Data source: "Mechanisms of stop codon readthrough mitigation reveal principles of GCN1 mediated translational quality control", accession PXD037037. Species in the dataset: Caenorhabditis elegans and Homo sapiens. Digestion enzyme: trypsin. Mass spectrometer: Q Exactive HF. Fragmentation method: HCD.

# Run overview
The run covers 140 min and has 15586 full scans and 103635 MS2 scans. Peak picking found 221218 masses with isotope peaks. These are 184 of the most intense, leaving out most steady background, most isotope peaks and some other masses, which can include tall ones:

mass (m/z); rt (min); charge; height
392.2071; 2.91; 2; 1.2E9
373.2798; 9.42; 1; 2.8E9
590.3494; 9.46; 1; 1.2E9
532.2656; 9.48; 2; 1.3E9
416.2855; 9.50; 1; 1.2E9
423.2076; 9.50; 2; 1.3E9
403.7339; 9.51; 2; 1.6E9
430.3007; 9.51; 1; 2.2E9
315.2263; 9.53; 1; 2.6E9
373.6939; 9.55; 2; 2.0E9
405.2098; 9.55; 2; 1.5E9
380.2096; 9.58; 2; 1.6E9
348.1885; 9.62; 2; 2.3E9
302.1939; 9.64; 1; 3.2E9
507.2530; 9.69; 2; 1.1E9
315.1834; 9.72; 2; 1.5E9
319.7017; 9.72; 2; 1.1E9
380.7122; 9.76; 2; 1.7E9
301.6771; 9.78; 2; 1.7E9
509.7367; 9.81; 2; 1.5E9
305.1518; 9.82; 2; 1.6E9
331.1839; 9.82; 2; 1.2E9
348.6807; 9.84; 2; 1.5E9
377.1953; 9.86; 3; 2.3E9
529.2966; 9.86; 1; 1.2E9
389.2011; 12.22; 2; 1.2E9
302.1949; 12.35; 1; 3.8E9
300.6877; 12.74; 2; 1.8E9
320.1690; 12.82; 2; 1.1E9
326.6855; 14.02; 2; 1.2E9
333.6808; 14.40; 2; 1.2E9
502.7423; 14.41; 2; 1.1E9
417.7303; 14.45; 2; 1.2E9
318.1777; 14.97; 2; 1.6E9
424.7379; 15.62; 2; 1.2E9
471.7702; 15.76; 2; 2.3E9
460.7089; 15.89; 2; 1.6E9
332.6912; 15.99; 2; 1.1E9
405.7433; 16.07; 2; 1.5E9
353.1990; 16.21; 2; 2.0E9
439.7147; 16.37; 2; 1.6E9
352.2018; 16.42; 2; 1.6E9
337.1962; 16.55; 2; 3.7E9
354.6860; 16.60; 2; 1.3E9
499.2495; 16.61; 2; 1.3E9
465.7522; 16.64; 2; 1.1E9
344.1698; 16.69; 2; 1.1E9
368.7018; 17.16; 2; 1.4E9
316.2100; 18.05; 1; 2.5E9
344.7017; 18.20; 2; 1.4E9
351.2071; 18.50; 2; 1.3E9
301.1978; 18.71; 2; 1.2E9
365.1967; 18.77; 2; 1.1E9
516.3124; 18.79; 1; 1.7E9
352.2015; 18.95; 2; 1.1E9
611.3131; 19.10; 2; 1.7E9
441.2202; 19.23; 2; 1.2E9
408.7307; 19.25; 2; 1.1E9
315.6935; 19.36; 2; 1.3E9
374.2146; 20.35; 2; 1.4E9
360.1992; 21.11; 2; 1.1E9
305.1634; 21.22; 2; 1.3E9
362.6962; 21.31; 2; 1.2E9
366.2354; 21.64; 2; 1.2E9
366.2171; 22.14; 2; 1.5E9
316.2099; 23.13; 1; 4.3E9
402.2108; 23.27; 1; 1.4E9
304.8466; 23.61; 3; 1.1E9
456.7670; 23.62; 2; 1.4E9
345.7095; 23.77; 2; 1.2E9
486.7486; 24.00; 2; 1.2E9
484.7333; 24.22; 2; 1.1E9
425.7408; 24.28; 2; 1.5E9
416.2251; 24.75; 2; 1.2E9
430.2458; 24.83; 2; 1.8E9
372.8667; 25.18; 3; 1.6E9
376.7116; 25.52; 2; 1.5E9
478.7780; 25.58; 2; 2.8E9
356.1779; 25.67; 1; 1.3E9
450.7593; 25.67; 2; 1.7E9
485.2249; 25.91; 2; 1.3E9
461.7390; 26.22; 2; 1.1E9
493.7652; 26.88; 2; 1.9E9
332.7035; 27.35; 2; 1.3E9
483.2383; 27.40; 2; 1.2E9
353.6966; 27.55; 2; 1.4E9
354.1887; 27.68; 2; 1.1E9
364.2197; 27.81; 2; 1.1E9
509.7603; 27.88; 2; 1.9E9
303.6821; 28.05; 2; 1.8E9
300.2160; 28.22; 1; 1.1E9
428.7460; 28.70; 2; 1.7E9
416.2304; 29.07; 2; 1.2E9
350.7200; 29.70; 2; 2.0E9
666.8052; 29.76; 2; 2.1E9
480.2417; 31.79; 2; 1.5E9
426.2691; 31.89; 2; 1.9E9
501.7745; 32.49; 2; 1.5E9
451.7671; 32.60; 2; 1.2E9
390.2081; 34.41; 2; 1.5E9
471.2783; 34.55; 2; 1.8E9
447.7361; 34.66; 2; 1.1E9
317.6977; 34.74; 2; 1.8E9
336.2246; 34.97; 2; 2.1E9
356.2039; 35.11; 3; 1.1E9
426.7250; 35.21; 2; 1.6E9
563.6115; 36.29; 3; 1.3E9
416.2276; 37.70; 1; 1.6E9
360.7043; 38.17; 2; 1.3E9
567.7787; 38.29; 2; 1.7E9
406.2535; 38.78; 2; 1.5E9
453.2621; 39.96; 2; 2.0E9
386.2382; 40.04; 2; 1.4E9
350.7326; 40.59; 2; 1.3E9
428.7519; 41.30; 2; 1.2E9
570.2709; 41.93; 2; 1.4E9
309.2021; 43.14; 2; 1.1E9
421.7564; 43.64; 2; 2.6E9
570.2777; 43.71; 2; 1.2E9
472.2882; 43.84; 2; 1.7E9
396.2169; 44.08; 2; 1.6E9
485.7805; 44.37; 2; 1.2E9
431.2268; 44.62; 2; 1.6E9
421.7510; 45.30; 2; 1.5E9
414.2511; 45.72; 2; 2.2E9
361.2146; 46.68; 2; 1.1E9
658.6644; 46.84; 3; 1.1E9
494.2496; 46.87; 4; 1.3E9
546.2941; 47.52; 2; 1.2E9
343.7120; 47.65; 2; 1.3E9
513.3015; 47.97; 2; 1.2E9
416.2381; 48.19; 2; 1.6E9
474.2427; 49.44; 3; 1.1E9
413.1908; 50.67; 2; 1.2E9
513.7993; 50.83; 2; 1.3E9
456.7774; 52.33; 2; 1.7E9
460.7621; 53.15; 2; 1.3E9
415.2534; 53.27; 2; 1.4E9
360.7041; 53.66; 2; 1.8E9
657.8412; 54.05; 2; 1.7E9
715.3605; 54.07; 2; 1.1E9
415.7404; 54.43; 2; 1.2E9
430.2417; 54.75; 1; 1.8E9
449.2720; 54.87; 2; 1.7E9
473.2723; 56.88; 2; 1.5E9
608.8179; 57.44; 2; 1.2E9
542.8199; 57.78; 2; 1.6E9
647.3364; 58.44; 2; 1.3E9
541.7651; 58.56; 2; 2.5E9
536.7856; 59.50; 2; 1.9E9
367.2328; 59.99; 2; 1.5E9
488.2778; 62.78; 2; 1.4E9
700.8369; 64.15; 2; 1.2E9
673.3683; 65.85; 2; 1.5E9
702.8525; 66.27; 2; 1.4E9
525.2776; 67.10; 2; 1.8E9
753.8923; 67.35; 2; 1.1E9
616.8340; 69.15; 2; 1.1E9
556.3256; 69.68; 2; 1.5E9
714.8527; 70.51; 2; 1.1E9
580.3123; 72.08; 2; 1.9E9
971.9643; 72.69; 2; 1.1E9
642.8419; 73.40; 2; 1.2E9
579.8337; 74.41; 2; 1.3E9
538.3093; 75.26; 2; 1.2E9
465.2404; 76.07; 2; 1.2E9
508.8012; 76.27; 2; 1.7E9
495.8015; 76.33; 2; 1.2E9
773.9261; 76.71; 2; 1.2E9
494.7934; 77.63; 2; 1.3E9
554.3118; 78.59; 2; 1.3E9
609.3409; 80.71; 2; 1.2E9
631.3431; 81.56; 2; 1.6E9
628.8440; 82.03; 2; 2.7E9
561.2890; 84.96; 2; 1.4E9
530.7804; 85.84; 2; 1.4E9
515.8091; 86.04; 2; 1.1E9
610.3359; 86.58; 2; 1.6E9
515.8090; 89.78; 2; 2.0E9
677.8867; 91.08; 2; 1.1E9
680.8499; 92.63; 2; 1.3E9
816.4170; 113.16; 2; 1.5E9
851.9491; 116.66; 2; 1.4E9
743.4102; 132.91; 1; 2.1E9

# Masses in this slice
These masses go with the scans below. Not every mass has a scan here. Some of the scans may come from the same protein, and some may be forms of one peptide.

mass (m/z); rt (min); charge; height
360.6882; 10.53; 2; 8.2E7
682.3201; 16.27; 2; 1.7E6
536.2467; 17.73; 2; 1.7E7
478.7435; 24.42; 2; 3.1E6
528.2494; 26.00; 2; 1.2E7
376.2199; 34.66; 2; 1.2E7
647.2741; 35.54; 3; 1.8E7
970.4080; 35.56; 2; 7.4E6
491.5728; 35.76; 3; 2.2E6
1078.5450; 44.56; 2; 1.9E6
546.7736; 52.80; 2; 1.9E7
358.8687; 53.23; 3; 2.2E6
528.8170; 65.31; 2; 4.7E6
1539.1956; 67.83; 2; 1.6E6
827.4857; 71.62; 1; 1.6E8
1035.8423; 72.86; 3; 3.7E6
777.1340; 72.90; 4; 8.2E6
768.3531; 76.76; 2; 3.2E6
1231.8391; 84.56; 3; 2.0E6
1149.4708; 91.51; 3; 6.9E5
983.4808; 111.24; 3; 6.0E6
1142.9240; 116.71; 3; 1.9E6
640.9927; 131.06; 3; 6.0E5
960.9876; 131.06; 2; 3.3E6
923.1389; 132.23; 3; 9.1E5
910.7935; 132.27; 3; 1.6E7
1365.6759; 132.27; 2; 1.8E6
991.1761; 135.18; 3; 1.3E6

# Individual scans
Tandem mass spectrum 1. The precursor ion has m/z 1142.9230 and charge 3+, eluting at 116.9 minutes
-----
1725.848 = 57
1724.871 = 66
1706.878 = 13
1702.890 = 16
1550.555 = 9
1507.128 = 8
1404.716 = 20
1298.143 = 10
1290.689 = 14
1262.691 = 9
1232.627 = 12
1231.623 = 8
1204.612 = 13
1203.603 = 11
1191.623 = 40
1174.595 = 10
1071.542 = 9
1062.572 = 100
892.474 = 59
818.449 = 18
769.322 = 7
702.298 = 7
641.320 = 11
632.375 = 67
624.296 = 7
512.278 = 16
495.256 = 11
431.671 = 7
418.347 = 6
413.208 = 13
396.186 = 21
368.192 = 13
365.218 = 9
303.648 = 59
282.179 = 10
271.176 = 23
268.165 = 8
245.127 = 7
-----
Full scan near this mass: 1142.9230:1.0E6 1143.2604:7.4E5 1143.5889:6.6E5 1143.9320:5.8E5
Sequences that fit: none found

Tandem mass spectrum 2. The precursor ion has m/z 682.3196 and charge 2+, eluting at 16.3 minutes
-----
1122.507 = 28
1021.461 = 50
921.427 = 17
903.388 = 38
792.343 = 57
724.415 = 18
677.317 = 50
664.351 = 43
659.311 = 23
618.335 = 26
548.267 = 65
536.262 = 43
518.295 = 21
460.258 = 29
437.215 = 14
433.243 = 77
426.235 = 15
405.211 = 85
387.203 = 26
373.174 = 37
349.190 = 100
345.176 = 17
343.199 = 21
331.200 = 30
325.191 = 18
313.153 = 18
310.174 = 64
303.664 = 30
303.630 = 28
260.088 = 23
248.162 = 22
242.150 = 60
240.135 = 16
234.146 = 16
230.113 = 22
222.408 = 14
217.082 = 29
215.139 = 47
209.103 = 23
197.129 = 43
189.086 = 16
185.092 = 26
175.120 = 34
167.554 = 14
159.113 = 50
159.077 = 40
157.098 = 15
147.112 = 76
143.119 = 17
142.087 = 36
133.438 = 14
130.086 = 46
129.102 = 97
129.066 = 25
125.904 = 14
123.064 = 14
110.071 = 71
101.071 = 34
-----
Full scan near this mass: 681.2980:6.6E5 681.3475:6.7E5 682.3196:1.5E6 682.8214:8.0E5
Sequences that fit: {"GALTTQDEN(deam)GQTK": "very high"}
What each peak is:
ion	m/z
y1+	147.11
y2+	248.16
y4+	433.24
y5+	548.27
y6+	677.32
y7+	792.34
y9+	1021.46
y10+	1122.51
b2+	129.07
b3+	242.15
b4+	343.20
y1-H2O+	129.10
y1-NH3+	130.09
y6-H2O+	659.31
y8-NH3+	903.39
b4-H2O+	325.19
b5-H2O+	426.24
a2+	101.07

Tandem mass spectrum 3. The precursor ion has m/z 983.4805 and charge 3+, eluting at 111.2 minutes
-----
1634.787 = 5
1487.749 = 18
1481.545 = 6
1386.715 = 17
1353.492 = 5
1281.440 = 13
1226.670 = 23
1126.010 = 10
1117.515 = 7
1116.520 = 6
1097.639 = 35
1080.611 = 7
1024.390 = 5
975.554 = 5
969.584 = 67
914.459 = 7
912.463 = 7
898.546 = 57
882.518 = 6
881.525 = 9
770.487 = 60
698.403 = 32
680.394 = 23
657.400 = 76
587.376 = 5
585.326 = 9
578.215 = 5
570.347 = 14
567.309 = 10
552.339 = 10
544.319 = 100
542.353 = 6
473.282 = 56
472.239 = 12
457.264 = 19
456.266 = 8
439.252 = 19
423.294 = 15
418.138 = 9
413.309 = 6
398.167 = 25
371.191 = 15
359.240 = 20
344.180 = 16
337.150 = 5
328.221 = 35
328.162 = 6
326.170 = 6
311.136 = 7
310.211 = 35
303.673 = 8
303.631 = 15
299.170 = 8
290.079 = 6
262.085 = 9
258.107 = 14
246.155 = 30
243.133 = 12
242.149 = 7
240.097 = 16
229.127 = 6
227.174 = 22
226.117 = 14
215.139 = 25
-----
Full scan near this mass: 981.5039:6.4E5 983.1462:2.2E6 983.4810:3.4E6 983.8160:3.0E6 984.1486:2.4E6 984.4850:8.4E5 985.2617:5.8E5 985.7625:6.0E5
Sequences that fit: {"LLTLEQPQGDSMM(ox)TC(cam)EQAQLLANLAR as its M+1 isotope": "moderate", "LLTLEQPQGDSM(ox)MTC(cam)EQAQLLANLAR as its M+1 isotope": "very low"}
What each peak is for the first candidate:
ion	m/z
y2+	246.16
y3+	359.24
y4+	473.28
y5+	544.32
y6+	657.40
y7+	770.49
y8+	898.55
y9+	969.58
y10+	1097.64
y11+	1226.67
y12+	1386.72
y13+	1487.75
y14+	1634.79
b2+	227.17
b3+	328.22
b5+	570.35
b6+	698.40
y2-NH3+	229.13
y8-NH3+	881.53
y10-NH3+	1080.61
y20-H2O++	1116.52
b3-H2O+	310.21
b4-H2O+	423.29
b5-H2O+	552.34
b6-H2O+	680.39
a5+	542.35
int(LT)	215.14
int(QP)	226.12
int(EQ-H2O)	240.10
int(QL)	242.15
int(LE)	243.13
int(EQ)	258.11
int(TC(cam))	262.09
int(C(cam)E)	290.08
int(LAN)	299.17
int(TLE-H2O)	326.17
int(QAQ)	328.16
int(TLE)	344.18
int(LEQ)	371.19
int(PQGD)	398.17
int(C(cam)EQ)	418.14
int(LTLE)	457.26
int(TLEQ)	472.24

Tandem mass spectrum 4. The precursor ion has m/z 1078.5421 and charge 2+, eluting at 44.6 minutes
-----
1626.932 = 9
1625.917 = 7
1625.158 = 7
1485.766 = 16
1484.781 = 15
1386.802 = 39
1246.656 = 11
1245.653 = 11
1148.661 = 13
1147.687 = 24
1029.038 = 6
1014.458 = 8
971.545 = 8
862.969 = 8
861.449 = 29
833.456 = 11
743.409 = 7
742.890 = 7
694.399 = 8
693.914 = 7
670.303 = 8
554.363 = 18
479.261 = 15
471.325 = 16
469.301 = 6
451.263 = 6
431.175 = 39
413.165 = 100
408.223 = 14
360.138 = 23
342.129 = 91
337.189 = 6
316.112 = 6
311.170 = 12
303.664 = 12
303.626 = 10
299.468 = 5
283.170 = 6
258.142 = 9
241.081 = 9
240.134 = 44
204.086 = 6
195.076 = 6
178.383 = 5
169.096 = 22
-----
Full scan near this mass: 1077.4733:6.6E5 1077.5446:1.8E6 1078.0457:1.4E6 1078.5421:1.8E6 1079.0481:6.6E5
Sequences that fit: not identified

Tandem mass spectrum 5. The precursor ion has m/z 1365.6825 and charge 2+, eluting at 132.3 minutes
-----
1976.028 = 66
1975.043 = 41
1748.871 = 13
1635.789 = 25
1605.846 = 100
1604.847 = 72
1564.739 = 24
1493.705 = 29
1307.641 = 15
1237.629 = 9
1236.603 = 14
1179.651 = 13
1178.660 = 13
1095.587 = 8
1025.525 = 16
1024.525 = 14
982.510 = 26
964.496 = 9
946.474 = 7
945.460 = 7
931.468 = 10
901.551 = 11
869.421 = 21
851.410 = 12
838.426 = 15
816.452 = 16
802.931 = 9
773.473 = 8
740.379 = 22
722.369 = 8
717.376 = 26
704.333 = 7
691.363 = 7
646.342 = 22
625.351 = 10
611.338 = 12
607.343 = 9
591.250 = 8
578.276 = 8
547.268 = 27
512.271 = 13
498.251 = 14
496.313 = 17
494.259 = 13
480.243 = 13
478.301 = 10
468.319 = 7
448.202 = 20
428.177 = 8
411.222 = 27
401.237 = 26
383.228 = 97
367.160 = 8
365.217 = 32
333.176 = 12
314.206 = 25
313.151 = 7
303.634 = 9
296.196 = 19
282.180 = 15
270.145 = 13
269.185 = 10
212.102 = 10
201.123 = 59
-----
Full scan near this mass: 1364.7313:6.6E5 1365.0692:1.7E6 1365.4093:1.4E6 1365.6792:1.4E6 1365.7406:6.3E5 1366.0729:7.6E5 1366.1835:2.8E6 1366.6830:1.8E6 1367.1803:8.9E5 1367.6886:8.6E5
Sequences that fit: {"PALETLDELLAAGEAGTFDVAVVDADK": "very high"}
What each peak is:
ion	m/z
y3+	333.18
y4+	448.20
y5+	547.27
y6+	646.34
y7+	717.38
y8+	816.45
y9+	931.47
y12+	1236.60
y13+	1307.64
y15+	1493.71
y16+	1564.74
y17+	1635.79
y18+	1748.87
b3+	282.18
b4+	411.22
b5+	512.27
b6+	625.35
b7+	740.38
b8+	869.42
b9+	982.51
b10+	1095.59
b5-H2O+	494.26
b6-H2O+	607.34
b7-H2O+	722.37
b8-H2O+	851.41
b9-H2O+	964.50
a4+	383.23

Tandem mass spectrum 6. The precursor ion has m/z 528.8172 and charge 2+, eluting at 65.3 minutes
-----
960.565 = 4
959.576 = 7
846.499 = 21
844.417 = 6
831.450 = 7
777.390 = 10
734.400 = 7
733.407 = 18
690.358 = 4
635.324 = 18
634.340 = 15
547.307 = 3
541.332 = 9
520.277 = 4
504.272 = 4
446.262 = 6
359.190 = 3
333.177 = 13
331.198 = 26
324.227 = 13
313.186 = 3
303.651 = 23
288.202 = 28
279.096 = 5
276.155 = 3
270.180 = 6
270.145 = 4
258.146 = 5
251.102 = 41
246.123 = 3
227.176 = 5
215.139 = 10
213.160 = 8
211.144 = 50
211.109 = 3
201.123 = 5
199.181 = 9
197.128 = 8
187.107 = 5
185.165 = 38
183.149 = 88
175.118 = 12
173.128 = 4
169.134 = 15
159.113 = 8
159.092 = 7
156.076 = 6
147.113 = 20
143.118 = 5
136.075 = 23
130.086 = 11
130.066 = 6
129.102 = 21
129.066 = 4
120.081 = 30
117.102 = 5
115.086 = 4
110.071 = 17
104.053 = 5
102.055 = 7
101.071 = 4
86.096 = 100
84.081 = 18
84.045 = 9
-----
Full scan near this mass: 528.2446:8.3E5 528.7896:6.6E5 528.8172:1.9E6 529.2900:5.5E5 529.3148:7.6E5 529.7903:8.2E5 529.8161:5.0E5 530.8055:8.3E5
Sequences that fit: {"PLLVSTLGEK": "very high"}
What each peak is:
ion	m/z
y1+	147.11
y2+	276.16
y3+	333.18
y4+	446.26
y5+	547.31
y6+	634.34
y7+	733.41
y8+	846.50
y9+	959.58
b2+	211.14
b3+	324.23
y1-H2O+	129.10
y1-NH3+	130.09
y2-H2O+	258.15
a2+	183.15
int(VS-CO)	159.11
int(LV-CO)	185.17
int(VS)	187.11
int(TL-H2O)	197.13
int(LL-CO)	199.18
int(LV)	213.16
int(TL)	215.14
int(LL)	227.18
int(STLG)	359.19
E-H2O immonium	84.05
K-NH3 immonium	84.08
L/I immonium	86.10
E immonium	102.06

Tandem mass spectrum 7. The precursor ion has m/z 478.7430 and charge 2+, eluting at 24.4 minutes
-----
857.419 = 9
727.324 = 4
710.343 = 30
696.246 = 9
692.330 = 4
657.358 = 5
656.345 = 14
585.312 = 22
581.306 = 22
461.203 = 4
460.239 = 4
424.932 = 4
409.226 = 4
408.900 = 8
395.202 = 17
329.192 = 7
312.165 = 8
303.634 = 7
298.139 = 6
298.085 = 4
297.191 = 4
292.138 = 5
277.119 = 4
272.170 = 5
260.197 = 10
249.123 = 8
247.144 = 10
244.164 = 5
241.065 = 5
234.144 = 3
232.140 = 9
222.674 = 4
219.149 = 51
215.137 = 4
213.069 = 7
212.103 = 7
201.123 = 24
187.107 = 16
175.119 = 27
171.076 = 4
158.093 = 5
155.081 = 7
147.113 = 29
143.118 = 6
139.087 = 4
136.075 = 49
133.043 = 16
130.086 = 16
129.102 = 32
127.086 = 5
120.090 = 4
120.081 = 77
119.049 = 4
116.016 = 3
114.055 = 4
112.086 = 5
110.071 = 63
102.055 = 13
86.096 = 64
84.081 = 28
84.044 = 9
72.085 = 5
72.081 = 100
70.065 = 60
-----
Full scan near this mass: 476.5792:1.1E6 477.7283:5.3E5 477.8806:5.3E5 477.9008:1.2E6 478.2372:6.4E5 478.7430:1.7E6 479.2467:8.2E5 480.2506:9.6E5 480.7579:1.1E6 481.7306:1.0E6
Sequences that fit: {"VFEK(cm)YGR": "moderate"}
What each peak is:
ion	m/z
y1+	175.12
y2+	232.14
y3+	395.20
y4+	581.31
y5+	710.34
y6+	857.42
b2+	247.14
y1-NH3+	158.09
y5-H2O+	692.33
a2+	219.15
int(FE-CO)	249.12
int(FE)	277.12
V immonium	72.08
E-H2O immonium	84.04
E immonium	102.06
R-NH3 immonium	112.09
F immonium	120.08
Y immonium	136.08

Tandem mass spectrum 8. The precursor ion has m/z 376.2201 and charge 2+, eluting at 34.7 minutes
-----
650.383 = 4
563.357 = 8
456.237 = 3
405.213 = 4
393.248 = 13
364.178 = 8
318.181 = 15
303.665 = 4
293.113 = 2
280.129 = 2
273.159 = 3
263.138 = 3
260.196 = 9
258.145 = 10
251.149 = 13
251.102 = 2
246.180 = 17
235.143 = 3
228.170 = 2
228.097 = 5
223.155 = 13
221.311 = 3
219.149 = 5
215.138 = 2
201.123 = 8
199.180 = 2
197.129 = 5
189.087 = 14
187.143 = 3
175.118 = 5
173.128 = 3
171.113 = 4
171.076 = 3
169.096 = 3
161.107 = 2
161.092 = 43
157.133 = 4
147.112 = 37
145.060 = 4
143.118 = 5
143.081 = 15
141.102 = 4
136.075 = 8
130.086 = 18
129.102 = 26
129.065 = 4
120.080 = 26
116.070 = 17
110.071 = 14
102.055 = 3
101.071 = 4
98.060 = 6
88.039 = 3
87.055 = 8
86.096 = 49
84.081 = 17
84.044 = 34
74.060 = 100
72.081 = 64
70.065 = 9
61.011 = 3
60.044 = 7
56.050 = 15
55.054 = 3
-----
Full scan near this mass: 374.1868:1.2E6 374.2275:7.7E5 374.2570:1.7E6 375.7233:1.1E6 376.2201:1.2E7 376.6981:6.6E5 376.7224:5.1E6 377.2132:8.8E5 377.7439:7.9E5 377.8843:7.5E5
Sequences that fit: {"TSGIFVK": "moderate"}
What each peak is:
ion	m/z
y1+	147.11
y2+	246.18
y3+	393.25
y5+	563.36
y6+	650.38
b2+	189.09
y1-H2O+	129.10
y1-NH3+	130.09
y2-H2O+	228.17
b2-H2O+	171.08
b3-H2O+	228.10
a1+	74.06
a2+	161.09
int(GI-CO)	143.12
int(SG)	145.06
int(GI)	171.11
int(SGI)	258.15
int(GIF)	318.18
int(SGIF)	405.21
S immonium	60.04
V immonium	72.08
K-NH3 immonium	84.08
L/I immonium	86.10
F immonium	120.08

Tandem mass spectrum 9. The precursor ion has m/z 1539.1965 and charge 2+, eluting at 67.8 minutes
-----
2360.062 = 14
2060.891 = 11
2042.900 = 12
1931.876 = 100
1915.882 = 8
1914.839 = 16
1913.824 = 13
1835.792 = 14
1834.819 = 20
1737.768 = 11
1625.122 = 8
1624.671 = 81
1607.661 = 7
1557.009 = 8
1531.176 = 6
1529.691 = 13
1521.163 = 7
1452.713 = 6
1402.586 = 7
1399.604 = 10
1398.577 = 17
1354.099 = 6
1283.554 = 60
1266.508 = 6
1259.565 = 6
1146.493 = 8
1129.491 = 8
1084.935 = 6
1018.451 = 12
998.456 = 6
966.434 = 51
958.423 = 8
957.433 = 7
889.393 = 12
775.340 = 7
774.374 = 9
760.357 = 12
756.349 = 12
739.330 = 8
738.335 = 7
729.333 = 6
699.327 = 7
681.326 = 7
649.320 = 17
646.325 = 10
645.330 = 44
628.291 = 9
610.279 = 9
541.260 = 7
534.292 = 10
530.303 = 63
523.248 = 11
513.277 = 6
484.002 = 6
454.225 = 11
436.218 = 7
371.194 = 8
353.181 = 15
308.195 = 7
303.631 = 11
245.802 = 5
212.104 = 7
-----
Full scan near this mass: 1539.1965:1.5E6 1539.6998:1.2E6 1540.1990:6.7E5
Sequences that fit: {"ELQTSSAGLEEPPLPEDHQEEDDNLQR as its M+1 isotope": "very high"}
What each peak is:
ion	m/z
y4+	530.30
y5+	645.33
y6+	760.36
y7+	889.39
y8+	1018.45
y9+	1146.49
y10+	1283.55
y11+	1398.58
y13+	1624.67
y14+	1737.77
y15+	1834.82
y16+	1931.88
y16++	966.43
y17+	2060.89
y20+	2360.06
y22++	1259.57
b3+	371.19
b8+	774.37
b14+	1452.71
y4-NH3+	513.28
y9-NH3+	1129.49
y13-NH3+	1607.66
y16-H2O+	1913.82
y16-NH3+	1914.84
y17-H2O+	2042.90
b3-H2O+	353.18
b4-H2O+	454.23
b5-H2O+	541.26
b6-H2O+	628.29
b7-H2O+	699.33
b8-H2O+	756.35
b18-NH3++	957.43
precursor-H2O++	1529.69
int(PPL)	308.20
int(PPLPE)	534.29
int(PPLPED)	649.32

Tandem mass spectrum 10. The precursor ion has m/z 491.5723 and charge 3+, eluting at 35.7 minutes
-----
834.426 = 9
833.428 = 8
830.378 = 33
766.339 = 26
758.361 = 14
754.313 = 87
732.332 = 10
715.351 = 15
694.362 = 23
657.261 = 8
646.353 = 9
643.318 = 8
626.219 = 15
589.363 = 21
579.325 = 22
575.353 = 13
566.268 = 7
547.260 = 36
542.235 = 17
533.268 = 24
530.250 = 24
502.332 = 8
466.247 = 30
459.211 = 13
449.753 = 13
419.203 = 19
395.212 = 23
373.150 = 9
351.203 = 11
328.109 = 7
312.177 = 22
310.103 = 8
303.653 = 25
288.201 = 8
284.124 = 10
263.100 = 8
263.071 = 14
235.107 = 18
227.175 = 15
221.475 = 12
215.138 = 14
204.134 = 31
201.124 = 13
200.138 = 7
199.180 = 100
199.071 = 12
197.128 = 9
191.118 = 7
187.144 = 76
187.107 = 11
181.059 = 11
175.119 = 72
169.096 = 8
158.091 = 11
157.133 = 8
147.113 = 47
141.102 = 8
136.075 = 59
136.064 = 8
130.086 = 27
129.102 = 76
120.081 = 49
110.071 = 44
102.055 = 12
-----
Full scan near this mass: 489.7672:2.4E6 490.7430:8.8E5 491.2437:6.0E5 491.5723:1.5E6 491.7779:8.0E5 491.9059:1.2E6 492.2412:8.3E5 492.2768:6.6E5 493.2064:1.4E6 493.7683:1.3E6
Sequences that fit: {"DFRQPADLAM(ox)HR": "very high"}
What each peak is:
ion	m/z
y1+	175.12
y2+	312.18
y3+	459.21
y4+	530.25
y6+	758.36
b2+	263.10
b3+	419.20
b4+	547.26
b6+	715.35
b7+	830.38
y1-NH3+	158.09
y3-CH4SO+	395.21
y4-CH4SO+	466.25
y6-CH4SO+	694.36
a2+	235.11
int(PAD)	284.12
H immonium	110.07
F immonium	120.08

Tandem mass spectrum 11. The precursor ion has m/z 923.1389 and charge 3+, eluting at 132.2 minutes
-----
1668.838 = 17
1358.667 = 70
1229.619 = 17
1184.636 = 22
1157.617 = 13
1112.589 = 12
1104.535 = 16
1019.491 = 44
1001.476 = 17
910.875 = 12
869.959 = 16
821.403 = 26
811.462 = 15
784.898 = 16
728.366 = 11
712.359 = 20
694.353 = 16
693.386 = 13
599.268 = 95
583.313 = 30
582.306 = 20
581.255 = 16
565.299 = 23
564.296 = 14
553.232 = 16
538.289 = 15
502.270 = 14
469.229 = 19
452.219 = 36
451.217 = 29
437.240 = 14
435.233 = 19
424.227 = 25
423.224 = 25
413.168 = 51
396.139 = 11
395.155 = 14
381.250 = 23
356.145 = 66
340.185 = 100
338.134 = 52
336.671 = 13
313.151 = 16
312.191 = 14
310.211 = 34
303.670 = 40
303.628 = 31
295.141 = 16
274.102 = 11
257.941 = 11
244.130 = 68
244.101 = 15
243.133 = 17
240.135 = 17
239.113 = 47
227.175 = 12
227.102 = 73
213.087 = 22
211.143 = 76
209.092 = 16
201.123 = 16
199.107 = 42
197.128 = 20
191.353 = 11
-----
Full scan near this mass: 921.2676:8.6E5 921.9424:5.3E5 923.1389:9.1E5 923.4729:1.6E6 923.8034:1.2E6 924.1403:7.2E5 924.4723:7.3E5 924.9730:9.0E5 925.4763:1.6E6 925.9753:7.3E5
Sequences that fit: {"THPVPMGTPTPLEPLVALLGM(ox)PEEGPA": "high"}
What each peak is:
ion	m/z
y3+	244.13
y6+	599.27
b2+	239.11
b4+	435.23
b8+	821.40
b10+	1019.49
b12+	1229.62
b13+	1358.67
b14++	728.37
b15++	784.90
b17++	869.96
y6-H2O+	581.26
b10-H2O+	1001.48
int(PLV)	310.21
int(TPL)	312.19
int(PEE-H2O)	338.13
int(PLE)	340.19
int(PEE)	356.15
int(PLVA)	381.25
int(PEEG)	413.17
int(PLEP)	437.24
int(PTPLE)	538.29

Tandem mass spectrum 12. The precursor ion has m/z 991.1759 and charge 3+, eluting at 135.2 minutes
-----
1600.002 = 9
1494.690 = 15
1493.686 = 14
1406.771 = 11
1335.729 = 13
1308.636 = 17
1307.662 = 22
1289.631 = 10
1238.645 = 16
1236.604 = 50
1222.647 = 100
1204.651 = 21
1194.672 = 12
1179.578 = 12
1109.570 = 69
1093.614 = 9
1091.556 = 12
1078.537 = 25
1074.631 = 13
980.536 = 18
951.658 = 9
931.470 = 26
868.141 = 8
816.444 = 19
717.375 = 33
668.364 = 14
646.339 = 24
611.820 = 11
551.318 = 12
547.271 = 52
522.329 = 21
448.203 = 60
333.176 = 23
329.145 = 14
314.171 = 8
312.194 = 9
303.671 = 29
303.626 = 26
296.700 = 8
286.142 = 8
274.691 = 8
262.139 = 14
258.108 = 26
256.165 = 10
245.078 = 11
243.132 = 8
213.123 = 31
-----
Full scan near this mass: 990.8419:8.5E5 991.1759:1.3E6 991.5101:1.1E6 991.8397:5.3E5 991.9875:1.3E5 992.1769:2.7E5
Against scan 5, this peptide measures about 241.16 Da heavier. Shared peaks include that scan's y3+, y4+, y5+, y6+, y7+, y8+, y9+ and y12+.
Sequences that fit: {"LKPALETLDELLAAGEAGTFDVAVVDADK": "high"}
What each peak is:
ion	m/z
y2+	262.14
y3+	333.18
y4+	448.20
y5+	547.27
y6+	646.34
y7+	717.38
y8+	816.44
y9+	931.47
y10+	1078.54
y11+	1179.58
y12+	1236.60
y13-H2O+	1289.63
y26-NH3++	1308.64
int(LE)	243.13
int(DE)	245.08
int(LAA)	256.17
int(AGE)	258.11
int(ALE)	314.17
int(AAGE)	329.15

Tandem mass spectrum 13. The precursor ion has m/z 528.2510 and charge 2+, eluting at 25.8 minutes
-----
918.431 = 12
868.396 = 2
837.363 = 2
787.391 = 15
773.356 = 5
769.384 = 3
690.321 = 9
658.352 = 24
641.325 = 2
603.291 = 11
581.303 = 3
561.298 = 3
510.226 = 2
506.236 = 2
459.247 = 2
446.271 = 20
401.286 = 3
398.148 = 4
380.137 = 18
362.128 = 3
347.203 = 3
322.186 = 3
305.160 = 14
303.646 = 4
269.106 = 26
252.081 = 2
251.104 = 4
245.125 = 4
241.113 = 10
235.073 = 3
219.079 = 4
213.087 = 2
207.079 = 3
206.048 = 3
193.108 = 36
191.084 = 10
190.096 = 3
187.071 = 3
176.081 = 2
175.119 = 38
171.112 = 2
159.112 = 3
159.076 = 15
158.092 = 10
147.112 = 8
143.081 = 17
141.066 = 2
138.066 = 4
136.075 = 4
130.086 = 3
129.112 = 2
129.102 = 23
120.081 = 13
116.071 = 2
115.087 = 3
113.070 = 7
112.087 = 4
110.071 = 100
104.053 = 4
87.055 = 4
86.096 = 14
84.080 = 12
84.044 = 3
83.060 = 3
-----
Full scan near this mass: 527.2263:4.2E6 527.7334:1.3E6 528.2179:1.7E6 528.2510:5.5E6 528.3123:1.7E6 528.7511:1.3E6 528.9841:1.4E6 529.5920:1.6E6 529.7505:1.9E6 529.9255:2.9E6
Sequences that fit: {"HMEPDLSAR": "very high"}
What each peak is:
ion	m/z
y1+	175.12
y4+	446.27
y5+	561.30
y6+	658.35
y7+	787.39
y8+	918.43
b2+	269.11
b3+	398.15
y1-NH3+	158.09
y6-NH3+	641.33
y7-H2O+	769.38
b3-H2O+	380.14
a2+	241.11
int(SA-H2O)	141.07
int(SA)	159.08
int(PD)	213.09
E-H2O immonium	84.04
L/I immonium	86.10
M immonium	104.05
H immonium	110.07
R-NH3 immonium	112.09
R immonium	129.11

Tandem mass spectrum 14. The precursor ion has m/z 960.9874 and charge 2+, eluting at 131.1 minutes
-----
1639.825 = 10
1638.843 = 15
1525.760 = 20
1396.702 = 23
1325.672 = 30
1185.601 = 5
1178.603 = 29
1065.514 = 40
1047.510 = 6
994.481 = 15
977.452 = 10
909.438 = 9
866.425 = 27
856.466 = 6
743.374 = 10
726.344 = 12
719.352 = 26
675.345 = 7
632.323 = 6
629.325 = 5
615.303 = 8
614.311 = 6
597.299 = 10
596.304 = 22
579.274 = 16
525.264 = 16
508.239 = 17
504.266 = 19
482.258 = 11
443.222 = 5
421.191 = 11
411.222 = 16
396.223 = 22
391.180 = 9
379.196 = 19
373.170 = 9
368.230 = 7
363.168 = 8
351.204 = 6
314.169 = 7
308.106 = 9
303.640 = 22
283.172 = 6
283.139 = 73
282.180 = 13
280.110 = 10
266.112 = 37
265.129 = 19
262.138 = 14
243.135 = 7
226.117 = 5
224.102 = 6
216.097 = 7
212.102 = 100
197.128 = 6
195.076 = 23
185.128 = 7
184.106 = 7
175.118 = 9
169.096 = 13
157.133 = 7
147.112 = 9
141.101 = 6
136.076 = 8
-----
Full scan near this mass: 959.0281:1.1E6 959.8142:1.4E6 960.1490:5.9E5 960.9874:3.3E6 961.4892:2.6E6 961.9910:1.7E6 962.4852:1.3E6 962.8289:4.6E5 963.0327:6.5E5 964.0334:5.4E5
Sequences that fit: {"NPALEAFLAQFSQLEDK": "very high"}
What each peak is:
ion	m/z
y1+	147.11
y2+	262.14
y3+	391.18
y4+	504.27
y5+	632.32
y6+	719.35
y7+	866.43
y8+	994.48
y9+	1065.51
y10+	1178.60
y11+	1325.67
y12+	1396.70
y13+	1525.76
y14+	1638.84
b2+	212.10
b3+	283.14
b4+	396.22
b5+	525.26
b6+	596.30
b7+	743.37
b8+	856.47
y3-H2O+	373.17
y5-H2O+	614.31
y5-NH3+	615.30
y8-NH3+	977.45
y9-H2O+	1047.51
b2-NH3+	195.08
b3-H2O+	265.13
b3-NH3+	266.11
b4-NH3+	379.20
b5-NH3+	508.24
b6-NH3+	579.27
b7-NH3+	726.34
b11-NH3+	1185.60
a2+	184.11
a4+	368.23
int(PA-CO)	141.10
int(AL-CO)	157.13
int(PA)	169.10
int(AL)	185.13
int(SQ)	216.10
int(LE)	243.14
int(PAL)	282.18
int(ALE)	314.17
int(QFS)	363.17
int(PALE)	411.22
int(PALEA)	482.26
int(PALEAF)	629.33

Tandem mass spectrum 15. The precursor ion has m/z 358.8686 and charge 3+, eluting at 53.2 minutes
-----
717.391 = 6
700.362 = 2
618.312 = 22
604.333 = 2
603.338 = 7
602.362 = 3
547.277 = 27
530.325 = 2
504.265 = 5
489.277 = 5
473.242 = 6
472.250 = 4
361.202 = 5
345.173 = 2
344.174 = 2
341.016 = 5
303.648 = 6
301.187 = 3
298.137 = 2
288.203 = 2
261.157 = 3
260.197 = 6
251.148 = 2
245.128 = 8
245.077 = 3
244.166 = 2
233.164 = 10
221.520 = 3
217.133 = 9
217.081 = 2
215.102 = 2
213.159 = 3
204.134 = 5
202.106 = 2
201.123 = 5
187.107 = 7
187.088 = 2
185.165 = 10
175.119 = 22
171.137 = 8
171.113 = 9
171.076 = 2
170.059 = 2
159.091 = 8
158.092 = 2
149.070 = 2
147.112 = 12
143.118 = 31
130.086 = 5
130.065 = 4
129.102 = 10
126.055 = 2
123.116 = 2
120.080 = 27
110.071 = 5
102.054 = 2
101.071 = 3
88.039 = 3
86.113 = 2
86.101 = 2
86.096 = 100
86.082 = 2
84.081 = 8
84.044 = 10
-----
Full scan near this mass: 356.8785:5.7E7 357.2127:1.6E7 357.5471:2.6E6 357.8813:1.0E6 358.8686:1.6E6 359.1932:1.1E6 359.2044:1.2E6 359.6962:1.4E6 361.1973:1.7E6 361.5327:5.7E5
Sequences that fit: {"PFLDIQK(cm)R": "moderate"}
What each peak is:
ion	m/z
y1+	175.12
y3+	489.28
y4+	602.36
y5+	717.39
b2+	245.13
b4+	473.24
y1-NH3+	158.09
y3-NH3+	472.25
y5-NH3+	700.36
a2+	217.13
int(FL-CO)	233.16
int(FL)	261.16
Q-NH3 immonium	84.04
L/I immonium	86.10
D immonium	88.04
Q immonium	101.07
F immonium	120.08

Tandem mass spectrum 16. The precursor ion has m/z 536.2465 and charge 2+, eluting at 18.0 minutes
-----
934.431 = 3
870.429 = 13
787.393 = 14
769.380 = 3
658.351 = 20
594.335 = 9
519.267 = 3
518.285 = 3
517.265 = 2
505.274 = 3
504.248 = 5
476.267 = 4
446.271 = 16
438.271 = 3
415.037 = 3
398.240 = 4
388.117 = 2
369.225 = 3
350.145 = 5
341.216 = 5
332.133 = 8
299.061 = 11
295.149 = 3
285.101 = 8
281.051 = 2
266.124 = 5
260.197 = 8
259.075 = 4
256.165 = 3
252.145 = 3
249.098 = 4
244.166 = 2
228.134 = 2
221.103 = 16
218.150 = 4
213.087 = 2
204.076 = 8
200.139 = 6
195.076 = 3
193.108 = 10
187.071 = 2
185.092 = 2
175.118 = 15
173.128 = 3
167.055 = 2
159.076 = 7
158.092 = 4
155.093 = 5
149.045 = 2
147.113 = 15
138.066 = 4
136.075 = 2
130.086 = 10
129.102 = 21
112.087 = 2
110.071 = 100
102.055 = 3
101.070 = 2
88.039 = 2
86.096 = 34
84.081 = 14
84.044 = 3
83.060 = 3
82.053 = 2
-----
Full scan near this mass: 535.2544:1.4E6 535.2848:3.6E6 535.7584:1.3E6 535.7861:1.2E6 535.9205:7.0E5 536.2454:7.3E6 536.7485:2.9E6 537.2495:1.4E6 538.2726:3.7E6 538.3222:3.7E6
Against scan 13, the neutral mass is about 15.99 Da heavier. The peaks in common include scan 13's y1+, y4+, y6+ and y7+. Shifted by that mass: scan 13's b2+ to 285.10, y8+ to 934.43.
Sequences that fit: {"HM(ox)EPDLSAR": "very high"}
What each peak is:
ion	m/z
y1+	175.12
y4+	446.27
y6+	658.35
y7+	787.39
y8+	934.43
b2+	285.10
y1-NH3+	158.09
y7-H2O+	769.38
y8-CH4SO+	870.43
b2-CH4SO+	221.10
b3-CH4SO+	350.15
precursor-CH4SO++	504.25
int(SA)	159.08
int(PD-CO)	185.09
int(PD)	213.09
E-H2O immonium	84.04
L/I immonium	86.10
D immonium	88.04
E immonium	102.06
H immonium	110.07
R-NH3 immonium	112.09

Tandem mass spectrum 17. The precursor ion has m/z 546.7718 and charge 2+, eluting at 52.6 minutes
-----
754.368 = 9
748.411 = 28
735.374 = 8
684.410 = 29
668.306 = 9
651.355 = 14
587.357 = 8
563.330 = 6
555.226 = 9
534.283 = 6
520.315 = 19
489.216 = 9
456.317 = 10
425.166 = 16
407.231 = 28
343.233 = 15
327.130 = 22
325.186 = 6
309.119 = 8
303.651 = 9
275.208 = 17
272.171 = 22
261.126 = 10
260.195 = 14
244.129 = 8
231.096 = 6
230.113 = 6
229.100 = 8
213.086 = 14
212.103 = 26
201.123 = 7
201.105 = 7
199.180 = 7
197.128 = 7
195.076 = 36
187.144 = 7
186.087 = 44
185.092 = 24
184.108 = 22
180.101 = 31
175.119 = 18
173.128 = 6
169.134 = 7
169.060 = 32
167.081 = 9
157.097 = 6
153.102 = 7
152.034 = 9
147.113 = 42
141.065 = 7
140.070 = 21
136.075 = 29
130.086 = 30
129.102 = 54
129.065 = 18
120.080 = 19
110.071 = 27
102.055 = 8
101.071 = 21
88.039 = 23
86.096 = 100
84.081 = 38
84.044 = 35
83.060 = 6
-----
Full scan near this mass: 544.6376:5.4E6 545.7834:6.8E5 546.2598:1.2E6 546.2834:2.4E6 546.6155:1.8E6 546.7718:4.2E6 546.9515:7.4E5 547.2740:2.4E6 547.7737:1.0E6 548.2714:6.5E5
Sequences that fit: {"QTDPMIM(ox)LK": "very high"}
What each peak is:
ion	m/z
y1+	147.11
y2+	260.20
y3+	407.23
y4+	520.32
y5+	651.36
y6+	748.41
b2+	230.11
y1-H2O+	129.10
y1-NH3+	130.09
y3-CH4SO+	343.23
y4-CH4SO+	456.32
y5-CH4SO+	587.36
y6-CH4SO+	684.41
b2-H2O+	212.10
b2-NH3+	213.09
b3-H2O+	327.13
b4-NH3+	425.17
b5-H2O+	555.23
b6-H2O+	668.31
a1+	101.07
int(PMIM(ox))	489.22
Q-NH3 immonium	84.04
K-NH3 immonium	84.08
L/I immonium	86.10
D immonium	88.04

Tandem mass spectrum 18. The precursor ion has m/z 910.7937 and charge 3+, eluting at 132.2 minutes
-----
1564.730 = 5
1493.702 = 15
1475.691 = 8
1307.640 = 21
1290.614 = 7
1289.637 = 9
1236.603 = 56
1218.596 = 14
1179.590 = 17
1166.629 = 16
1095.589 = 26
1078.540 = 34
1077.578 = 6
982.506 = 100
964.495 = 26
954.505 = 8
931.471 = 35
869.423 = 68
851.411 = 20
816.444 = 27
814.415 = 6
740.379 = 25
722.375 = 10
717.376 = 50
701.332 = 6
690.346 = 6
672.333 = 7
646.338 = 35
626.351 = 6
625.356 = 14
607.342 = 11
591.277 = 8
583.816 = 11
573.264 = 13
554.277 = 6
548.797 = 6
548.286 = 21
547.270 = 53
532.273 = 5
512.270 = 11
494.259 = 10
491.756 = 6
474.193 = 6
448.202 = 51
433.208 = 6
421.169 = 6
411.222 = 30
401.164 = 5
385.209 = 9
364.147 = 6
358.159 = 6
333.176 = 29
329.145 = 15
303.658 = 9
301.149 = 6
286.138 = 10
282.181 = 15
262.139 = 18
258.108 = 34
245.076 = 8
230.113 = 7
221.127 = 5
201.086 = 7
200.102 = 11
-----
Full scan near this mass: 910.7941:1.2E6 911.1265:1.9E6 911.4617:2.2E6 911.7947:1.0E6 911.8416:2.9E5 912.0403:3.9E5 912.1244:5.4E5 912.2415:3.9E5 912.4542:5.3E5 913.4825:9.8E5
Same neutral mass as scan 5, at another charge and at about the same time. Recurring here: scan 5's y6+, y7+, y8+, y9+, y12+, y13+, y15+ and y16+.
Sequences that fit: {"PALETLDELLAAGEAGTFDVAVVDADK": "very high"}
What each peak is:
ion	m/z
y2+	262.14
y3+	333.18
y4+	448.20
y5+	547.27
y6+	646.34
y7+	717.38
y8+	816.44
y9+	931.47
y10+	1078.54
y11+	1179.59
y12+	1236.60
y13+	1307.64
y15+	1493.70
y16+	1564.73
b3+	282.18
b4+	411.22
b5+	512.27
b6+	625.36
b7+	740.38
b8+	869.42
b9+	982.51
b10+	1095.59
b11+	1166.63
y12-H2O+	1218.60
y13-H2O+	1289.64
y13-NH3+	1290.61
y15-H2O+	1475.69
b5-H2O+	494.26
b6-H2O+	607.34
b7-H2O+	722.38
b8-H2O+	851.41
b9-H2O+	964.50
b10-H2O+	1077.58
a9+	954.51
int(AAG)	200.10
int(EA)	201.09
int(AGT)	230.11
int(DE)	245.08
int(AGE)	258.11
int(DVA)	286.14
int(AAGE)	329.15
int(LDE)	358.16
int(TFD)	364.15
int(DVAV)	385.21
int(VDAD)	401.16
int(GTFD)	421.17
int(FDVA)	433.21

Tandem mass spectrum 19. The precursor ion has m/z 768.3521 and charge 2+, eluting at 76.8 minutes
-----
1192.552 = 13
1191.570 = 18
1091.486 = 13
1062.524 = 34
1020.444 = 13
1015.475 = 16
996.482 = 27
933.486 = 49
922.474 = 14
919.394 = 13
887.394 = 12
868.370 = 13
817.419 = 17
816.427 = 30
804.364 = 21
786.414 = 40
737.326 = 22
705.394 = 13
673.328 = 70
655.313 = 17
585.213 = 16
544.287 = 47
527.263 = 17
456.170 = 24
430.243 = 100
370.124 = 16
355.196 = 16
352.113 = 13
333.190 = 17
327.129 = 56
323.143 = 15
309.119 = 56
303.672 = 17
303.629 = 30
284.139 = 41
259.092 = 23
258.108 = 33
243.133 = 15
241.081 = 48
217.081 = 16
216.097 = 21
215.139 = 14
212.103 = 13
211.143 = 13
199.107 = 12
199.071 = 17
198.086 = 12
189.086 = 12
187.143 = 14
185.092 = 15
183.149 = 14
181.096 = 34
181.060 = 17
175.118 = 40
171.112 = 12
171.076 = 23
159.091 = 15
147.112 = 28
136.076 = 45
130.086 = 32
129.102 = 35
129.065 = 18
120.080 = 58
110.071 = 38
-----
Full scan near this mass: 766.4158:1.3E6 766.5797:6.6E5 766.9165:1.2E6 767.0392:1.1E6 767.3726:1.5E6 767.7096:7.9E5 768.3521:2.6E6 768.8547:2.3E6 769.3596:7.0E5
Sequences that fit: {"ESQEEFLENPWK": "very high"}
What each peak is:
ion	m/z
y1+	147.11
y2+	333.19
y3+	430.24
y4+	544.29
y5+	673.33
y6+	786.41
y7+	933.49
y8+	1062.52
y9+	1191.57
b2+	217.08
y1-H2O+	129.10
y1-NH3+	130.09
y4-NH3+	527.26
y5-H2O+	655.31
b2-H2O+	199.07
b3-H2O+	327.13
b4-H2O+	456.17
b5-H2O+	585.21
a2+	189.09
int(SQ-H2O)	198.09
int(NP)	212.10
int(LE-CO)	215.14
int(SQ)	216.10
int(EE-H2O)	241.08
int(LE)	243.13
int(QE)	258.11
int(EE)	259.09
int(PW)	284.14
F immonium	120.08
W immonium	159.09

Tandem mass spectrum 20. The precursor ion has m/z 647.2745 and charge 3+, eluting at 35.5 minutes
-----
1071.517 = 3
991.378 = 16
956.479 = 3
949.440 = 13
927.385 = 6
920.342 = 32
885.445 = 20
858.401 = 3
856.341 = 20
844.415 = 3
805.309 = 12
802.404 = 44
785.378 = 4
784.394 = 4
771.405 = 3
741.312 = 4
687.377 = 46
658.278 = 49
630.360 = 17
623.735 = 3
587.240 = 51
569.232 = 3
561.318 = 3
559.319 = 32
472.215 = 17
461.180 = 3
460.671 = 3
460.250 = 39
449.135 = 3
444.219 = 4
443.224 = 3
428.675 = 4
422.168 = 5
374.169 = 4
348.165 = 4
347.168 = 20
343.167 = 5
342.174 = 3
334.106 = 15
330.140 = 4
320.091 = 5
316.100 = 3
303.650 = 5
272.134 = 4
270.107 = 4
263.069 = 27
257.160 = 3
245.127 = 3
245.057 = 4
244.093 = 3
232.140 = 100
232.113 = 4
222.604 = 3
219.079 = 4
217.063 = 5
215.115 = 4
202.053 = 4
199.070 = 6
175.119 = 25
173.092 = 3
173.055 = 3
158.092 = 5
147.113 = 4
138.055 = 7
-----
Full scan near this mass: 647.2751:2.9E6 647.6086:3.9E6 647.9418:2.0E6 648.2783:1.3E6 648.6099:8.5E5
Sequences that fit: {"RDAEDAM(ox)DAM(ox)DGAVLDGR": "very high"}
What each peak is:
ion	m/z
y1+	175.12
y2+	232.14
y3+	347.17
y4+	460.25
y5+	559.32
y6+	630.36
y7+	687.38
y8+	802.40
y9+	949.44
b2+	272.13
b3+	343.17
b4+	472.22
b5+	587.24
b6+	658.28
b7+	805.31
b8+	920.34
b8++	460.67
b9+	991.38
y1-NH3+	158.09
y2-NH3+	215.12
y3-NH3+	330.14
y4-NH3+	443.22
y8-H2O+	784.39
y8-NH3+	785.38
y9-CH4SO+	885.45
y10-CH4SO+	956.48
b5-H2O+	569.23
b7-CH4SO+	741.31
b8-CH4SO+	856.34
a4+	444.22
int(DG)	173.06
int(AM(ox))	219.08
int(DGA)	244.09
int(M(ox)D)	263.07
int(M(ox)DG)	320.09
int(DAM(ox))	334.11
int(DAM(ox)D)	449.14

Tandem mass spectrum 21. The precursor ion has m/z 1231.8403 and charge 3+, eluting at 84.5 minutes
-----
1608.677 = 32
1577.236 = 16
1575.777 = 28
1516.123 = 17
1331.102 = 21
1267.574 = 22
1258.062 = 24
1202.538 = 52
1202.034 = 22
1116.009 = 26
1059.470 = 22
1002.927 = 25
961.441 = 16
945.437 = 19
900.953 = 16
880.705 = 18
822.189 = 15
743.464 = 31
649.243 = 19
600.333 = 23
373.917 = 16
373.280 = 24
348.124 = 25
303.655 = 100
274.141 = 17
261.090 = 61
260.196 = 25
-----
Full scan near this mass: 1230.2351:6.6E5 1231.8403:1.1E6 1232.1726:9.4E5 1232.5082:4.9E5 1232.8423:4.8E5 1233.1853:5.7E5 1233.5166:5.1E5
Sequences that fit: none found

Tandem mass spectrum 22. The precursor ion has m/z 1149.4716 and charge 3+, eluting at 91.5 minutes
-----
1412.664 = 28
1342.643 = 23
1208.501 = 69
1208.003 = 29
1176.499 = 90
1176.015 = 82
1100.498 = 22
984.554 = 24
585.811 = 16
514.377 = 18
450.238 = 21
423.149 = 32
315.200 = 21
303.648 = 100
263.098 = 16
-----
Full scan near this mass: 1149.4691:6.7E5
Sequences that fit: {"SGYDYSELDPEM(ox)EMAYEGQYDAYRDQFR as its M+2 isotope": "very low", "SGYDYSELDPEMEM(ox)AYEGQYDAYRDQFR as its M+2 isotope": "very low"}
What each peak is for the first candidate:
ion	m/z
y3+	450.24
y19++	1208.00
b4+	423.15
y19++ M+1	1208.50

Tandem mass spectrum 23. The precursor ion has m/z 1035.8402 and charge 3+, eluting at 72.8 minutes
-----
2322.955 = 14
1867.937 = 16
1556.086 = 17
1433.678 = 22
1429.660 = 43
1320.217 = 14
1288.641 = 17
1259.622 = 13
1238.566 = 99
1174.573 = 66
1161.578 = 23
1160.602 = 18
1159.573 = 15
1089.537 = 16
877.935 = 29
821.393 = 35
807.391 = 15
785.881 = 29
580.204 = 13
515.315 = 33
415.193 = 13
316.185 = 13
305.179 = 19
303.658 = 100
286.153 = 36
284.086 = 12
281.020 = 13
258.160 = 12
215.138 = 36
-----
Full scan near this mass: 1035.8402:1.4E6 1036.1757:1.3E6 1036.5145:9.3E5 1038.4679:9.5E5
Sequences that fit: {"TLTSQDDKPLNYGHALLPGEGAAM(ox)AEYVK": "high"}
What each peak is:
ion	m/z
y12+	1238.57
b2+	215.14
b3+	316.19
b13+	1433.68
b14++	785.88
b15++	821.39
b16++	877.94
b17+	1867.94
y12-CH4SO+	1174.57

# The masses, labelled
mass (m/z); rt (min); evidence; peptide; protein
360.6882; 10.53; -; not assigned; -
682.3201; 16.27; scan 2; GALTTQDEN(deam)GQTK; AKAP8L
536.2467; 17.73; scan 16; HM(ox)EPDLSAR; ECSIT
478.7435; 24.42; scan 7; VFEK(cm)YGR (uncertain); SRSF2 (or a close relative), if the peptide is right
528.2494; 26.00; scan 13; HMEPDLSAR; ECSIT
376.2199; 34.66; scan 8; TSGIFVK (uncertain); -
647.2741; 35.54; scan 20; RDAEDAM(ox)DAM(ox)DGAVLDGR; SRSF2
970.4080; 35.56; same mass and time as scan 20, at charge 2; RDAEDAM(ox)DAM(ox)DGAVLDGR; SRSF2
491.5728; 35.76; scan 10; DFRQPADLAM(ox)HR; ZNF668
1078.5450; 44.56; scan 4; not assigned; -
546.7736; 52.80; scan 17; QTDPMIM(ox)LK; SMU1
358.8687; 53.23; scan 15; PFLDIQK(cm)R (uncertain); NDUFS5, if the peptide is right
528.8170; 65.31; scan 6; PLLVSTLGEK; MECP2
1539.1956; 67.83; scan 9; ELQTSSAGLEEPPLPEDHQEEDDNLQR as its M+1 isotope; ECSIT
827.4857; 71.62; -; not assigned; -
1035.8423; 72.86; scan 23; TLTSQDDKPLNYGHALLPGEGAAM(ox)AEYVK; NKAP
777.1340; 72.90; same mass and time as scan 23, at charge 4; TLTSQDDKPLNYGHALLPGEGAAM(ox)AEYVK; NKAP
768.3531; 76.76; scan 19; ESQEEFLENPWK; NKAP
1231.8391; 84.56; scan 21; not assigned; -
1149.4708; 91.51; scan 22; SGYDYSELDPEM(ox)EMAYEGQYDAYRDQFR as its M+2 isotope (only a guess); AKAP8L, if the peptide is right
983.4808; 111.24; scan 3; LLTLEQPQGDSMM(ox)TC(cam)EQAQLLANLAR as its M+1 isotope (site uncertain); COMTD1
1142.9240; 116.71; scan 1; not assigned; -
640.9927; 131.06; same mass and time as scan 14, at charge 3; NPALEAFLAQFSQLEDK; TOR1AIP2
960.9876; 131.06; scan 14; NPALEAFLAQFSQLEDK; TOR1AIP2
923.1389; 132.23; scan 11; THPVPMGTPTPLEPLVALLGM(ox)PEEGPA; ZNF668
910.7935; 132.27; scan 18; PALETLDELLAAGEAGTFDVAVVDADK; COMTD1
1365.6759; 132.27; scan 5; PALETLDELLAAGEAGTFDVAVVDADK; COMTD1
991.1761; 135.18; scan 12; LKPALETLDELLAAGEAGTFDVAVVDADK; COMTD1

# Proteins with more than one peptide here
- Scans 3, 5, 12 and 18: 3 peptides of Catechol O-methyltransferase domain-containing protein 1 (COMTD1, Q86VU5, Homo sapiens). These scans cover residues 74-99 and 160-188 of its 262 residues.
- Scans 9, 13 and 16: 2 peptides of Evolutionarily conserved signaling intermediate in Toll pathway, mitochondrial (ECSIT, Q9BQ95, Homo sapiens). These scans cover residues 233-241 and 399-425 of its 431 residues.
- Scans 10 and 11: 2 peptides of Zinc finger protein 668 (ZNF668, Q96K58, Homo sapiens). These scans cover residues 316-327 and 593-619 of its 619 residues.
- Scans 19 and 23: 2 peptides of NF-kappa-B-activating protein (NKAP, Q8N5F7, Homo sapiens). These scans cover residues 268-279 and 298-326 of its 415 residues.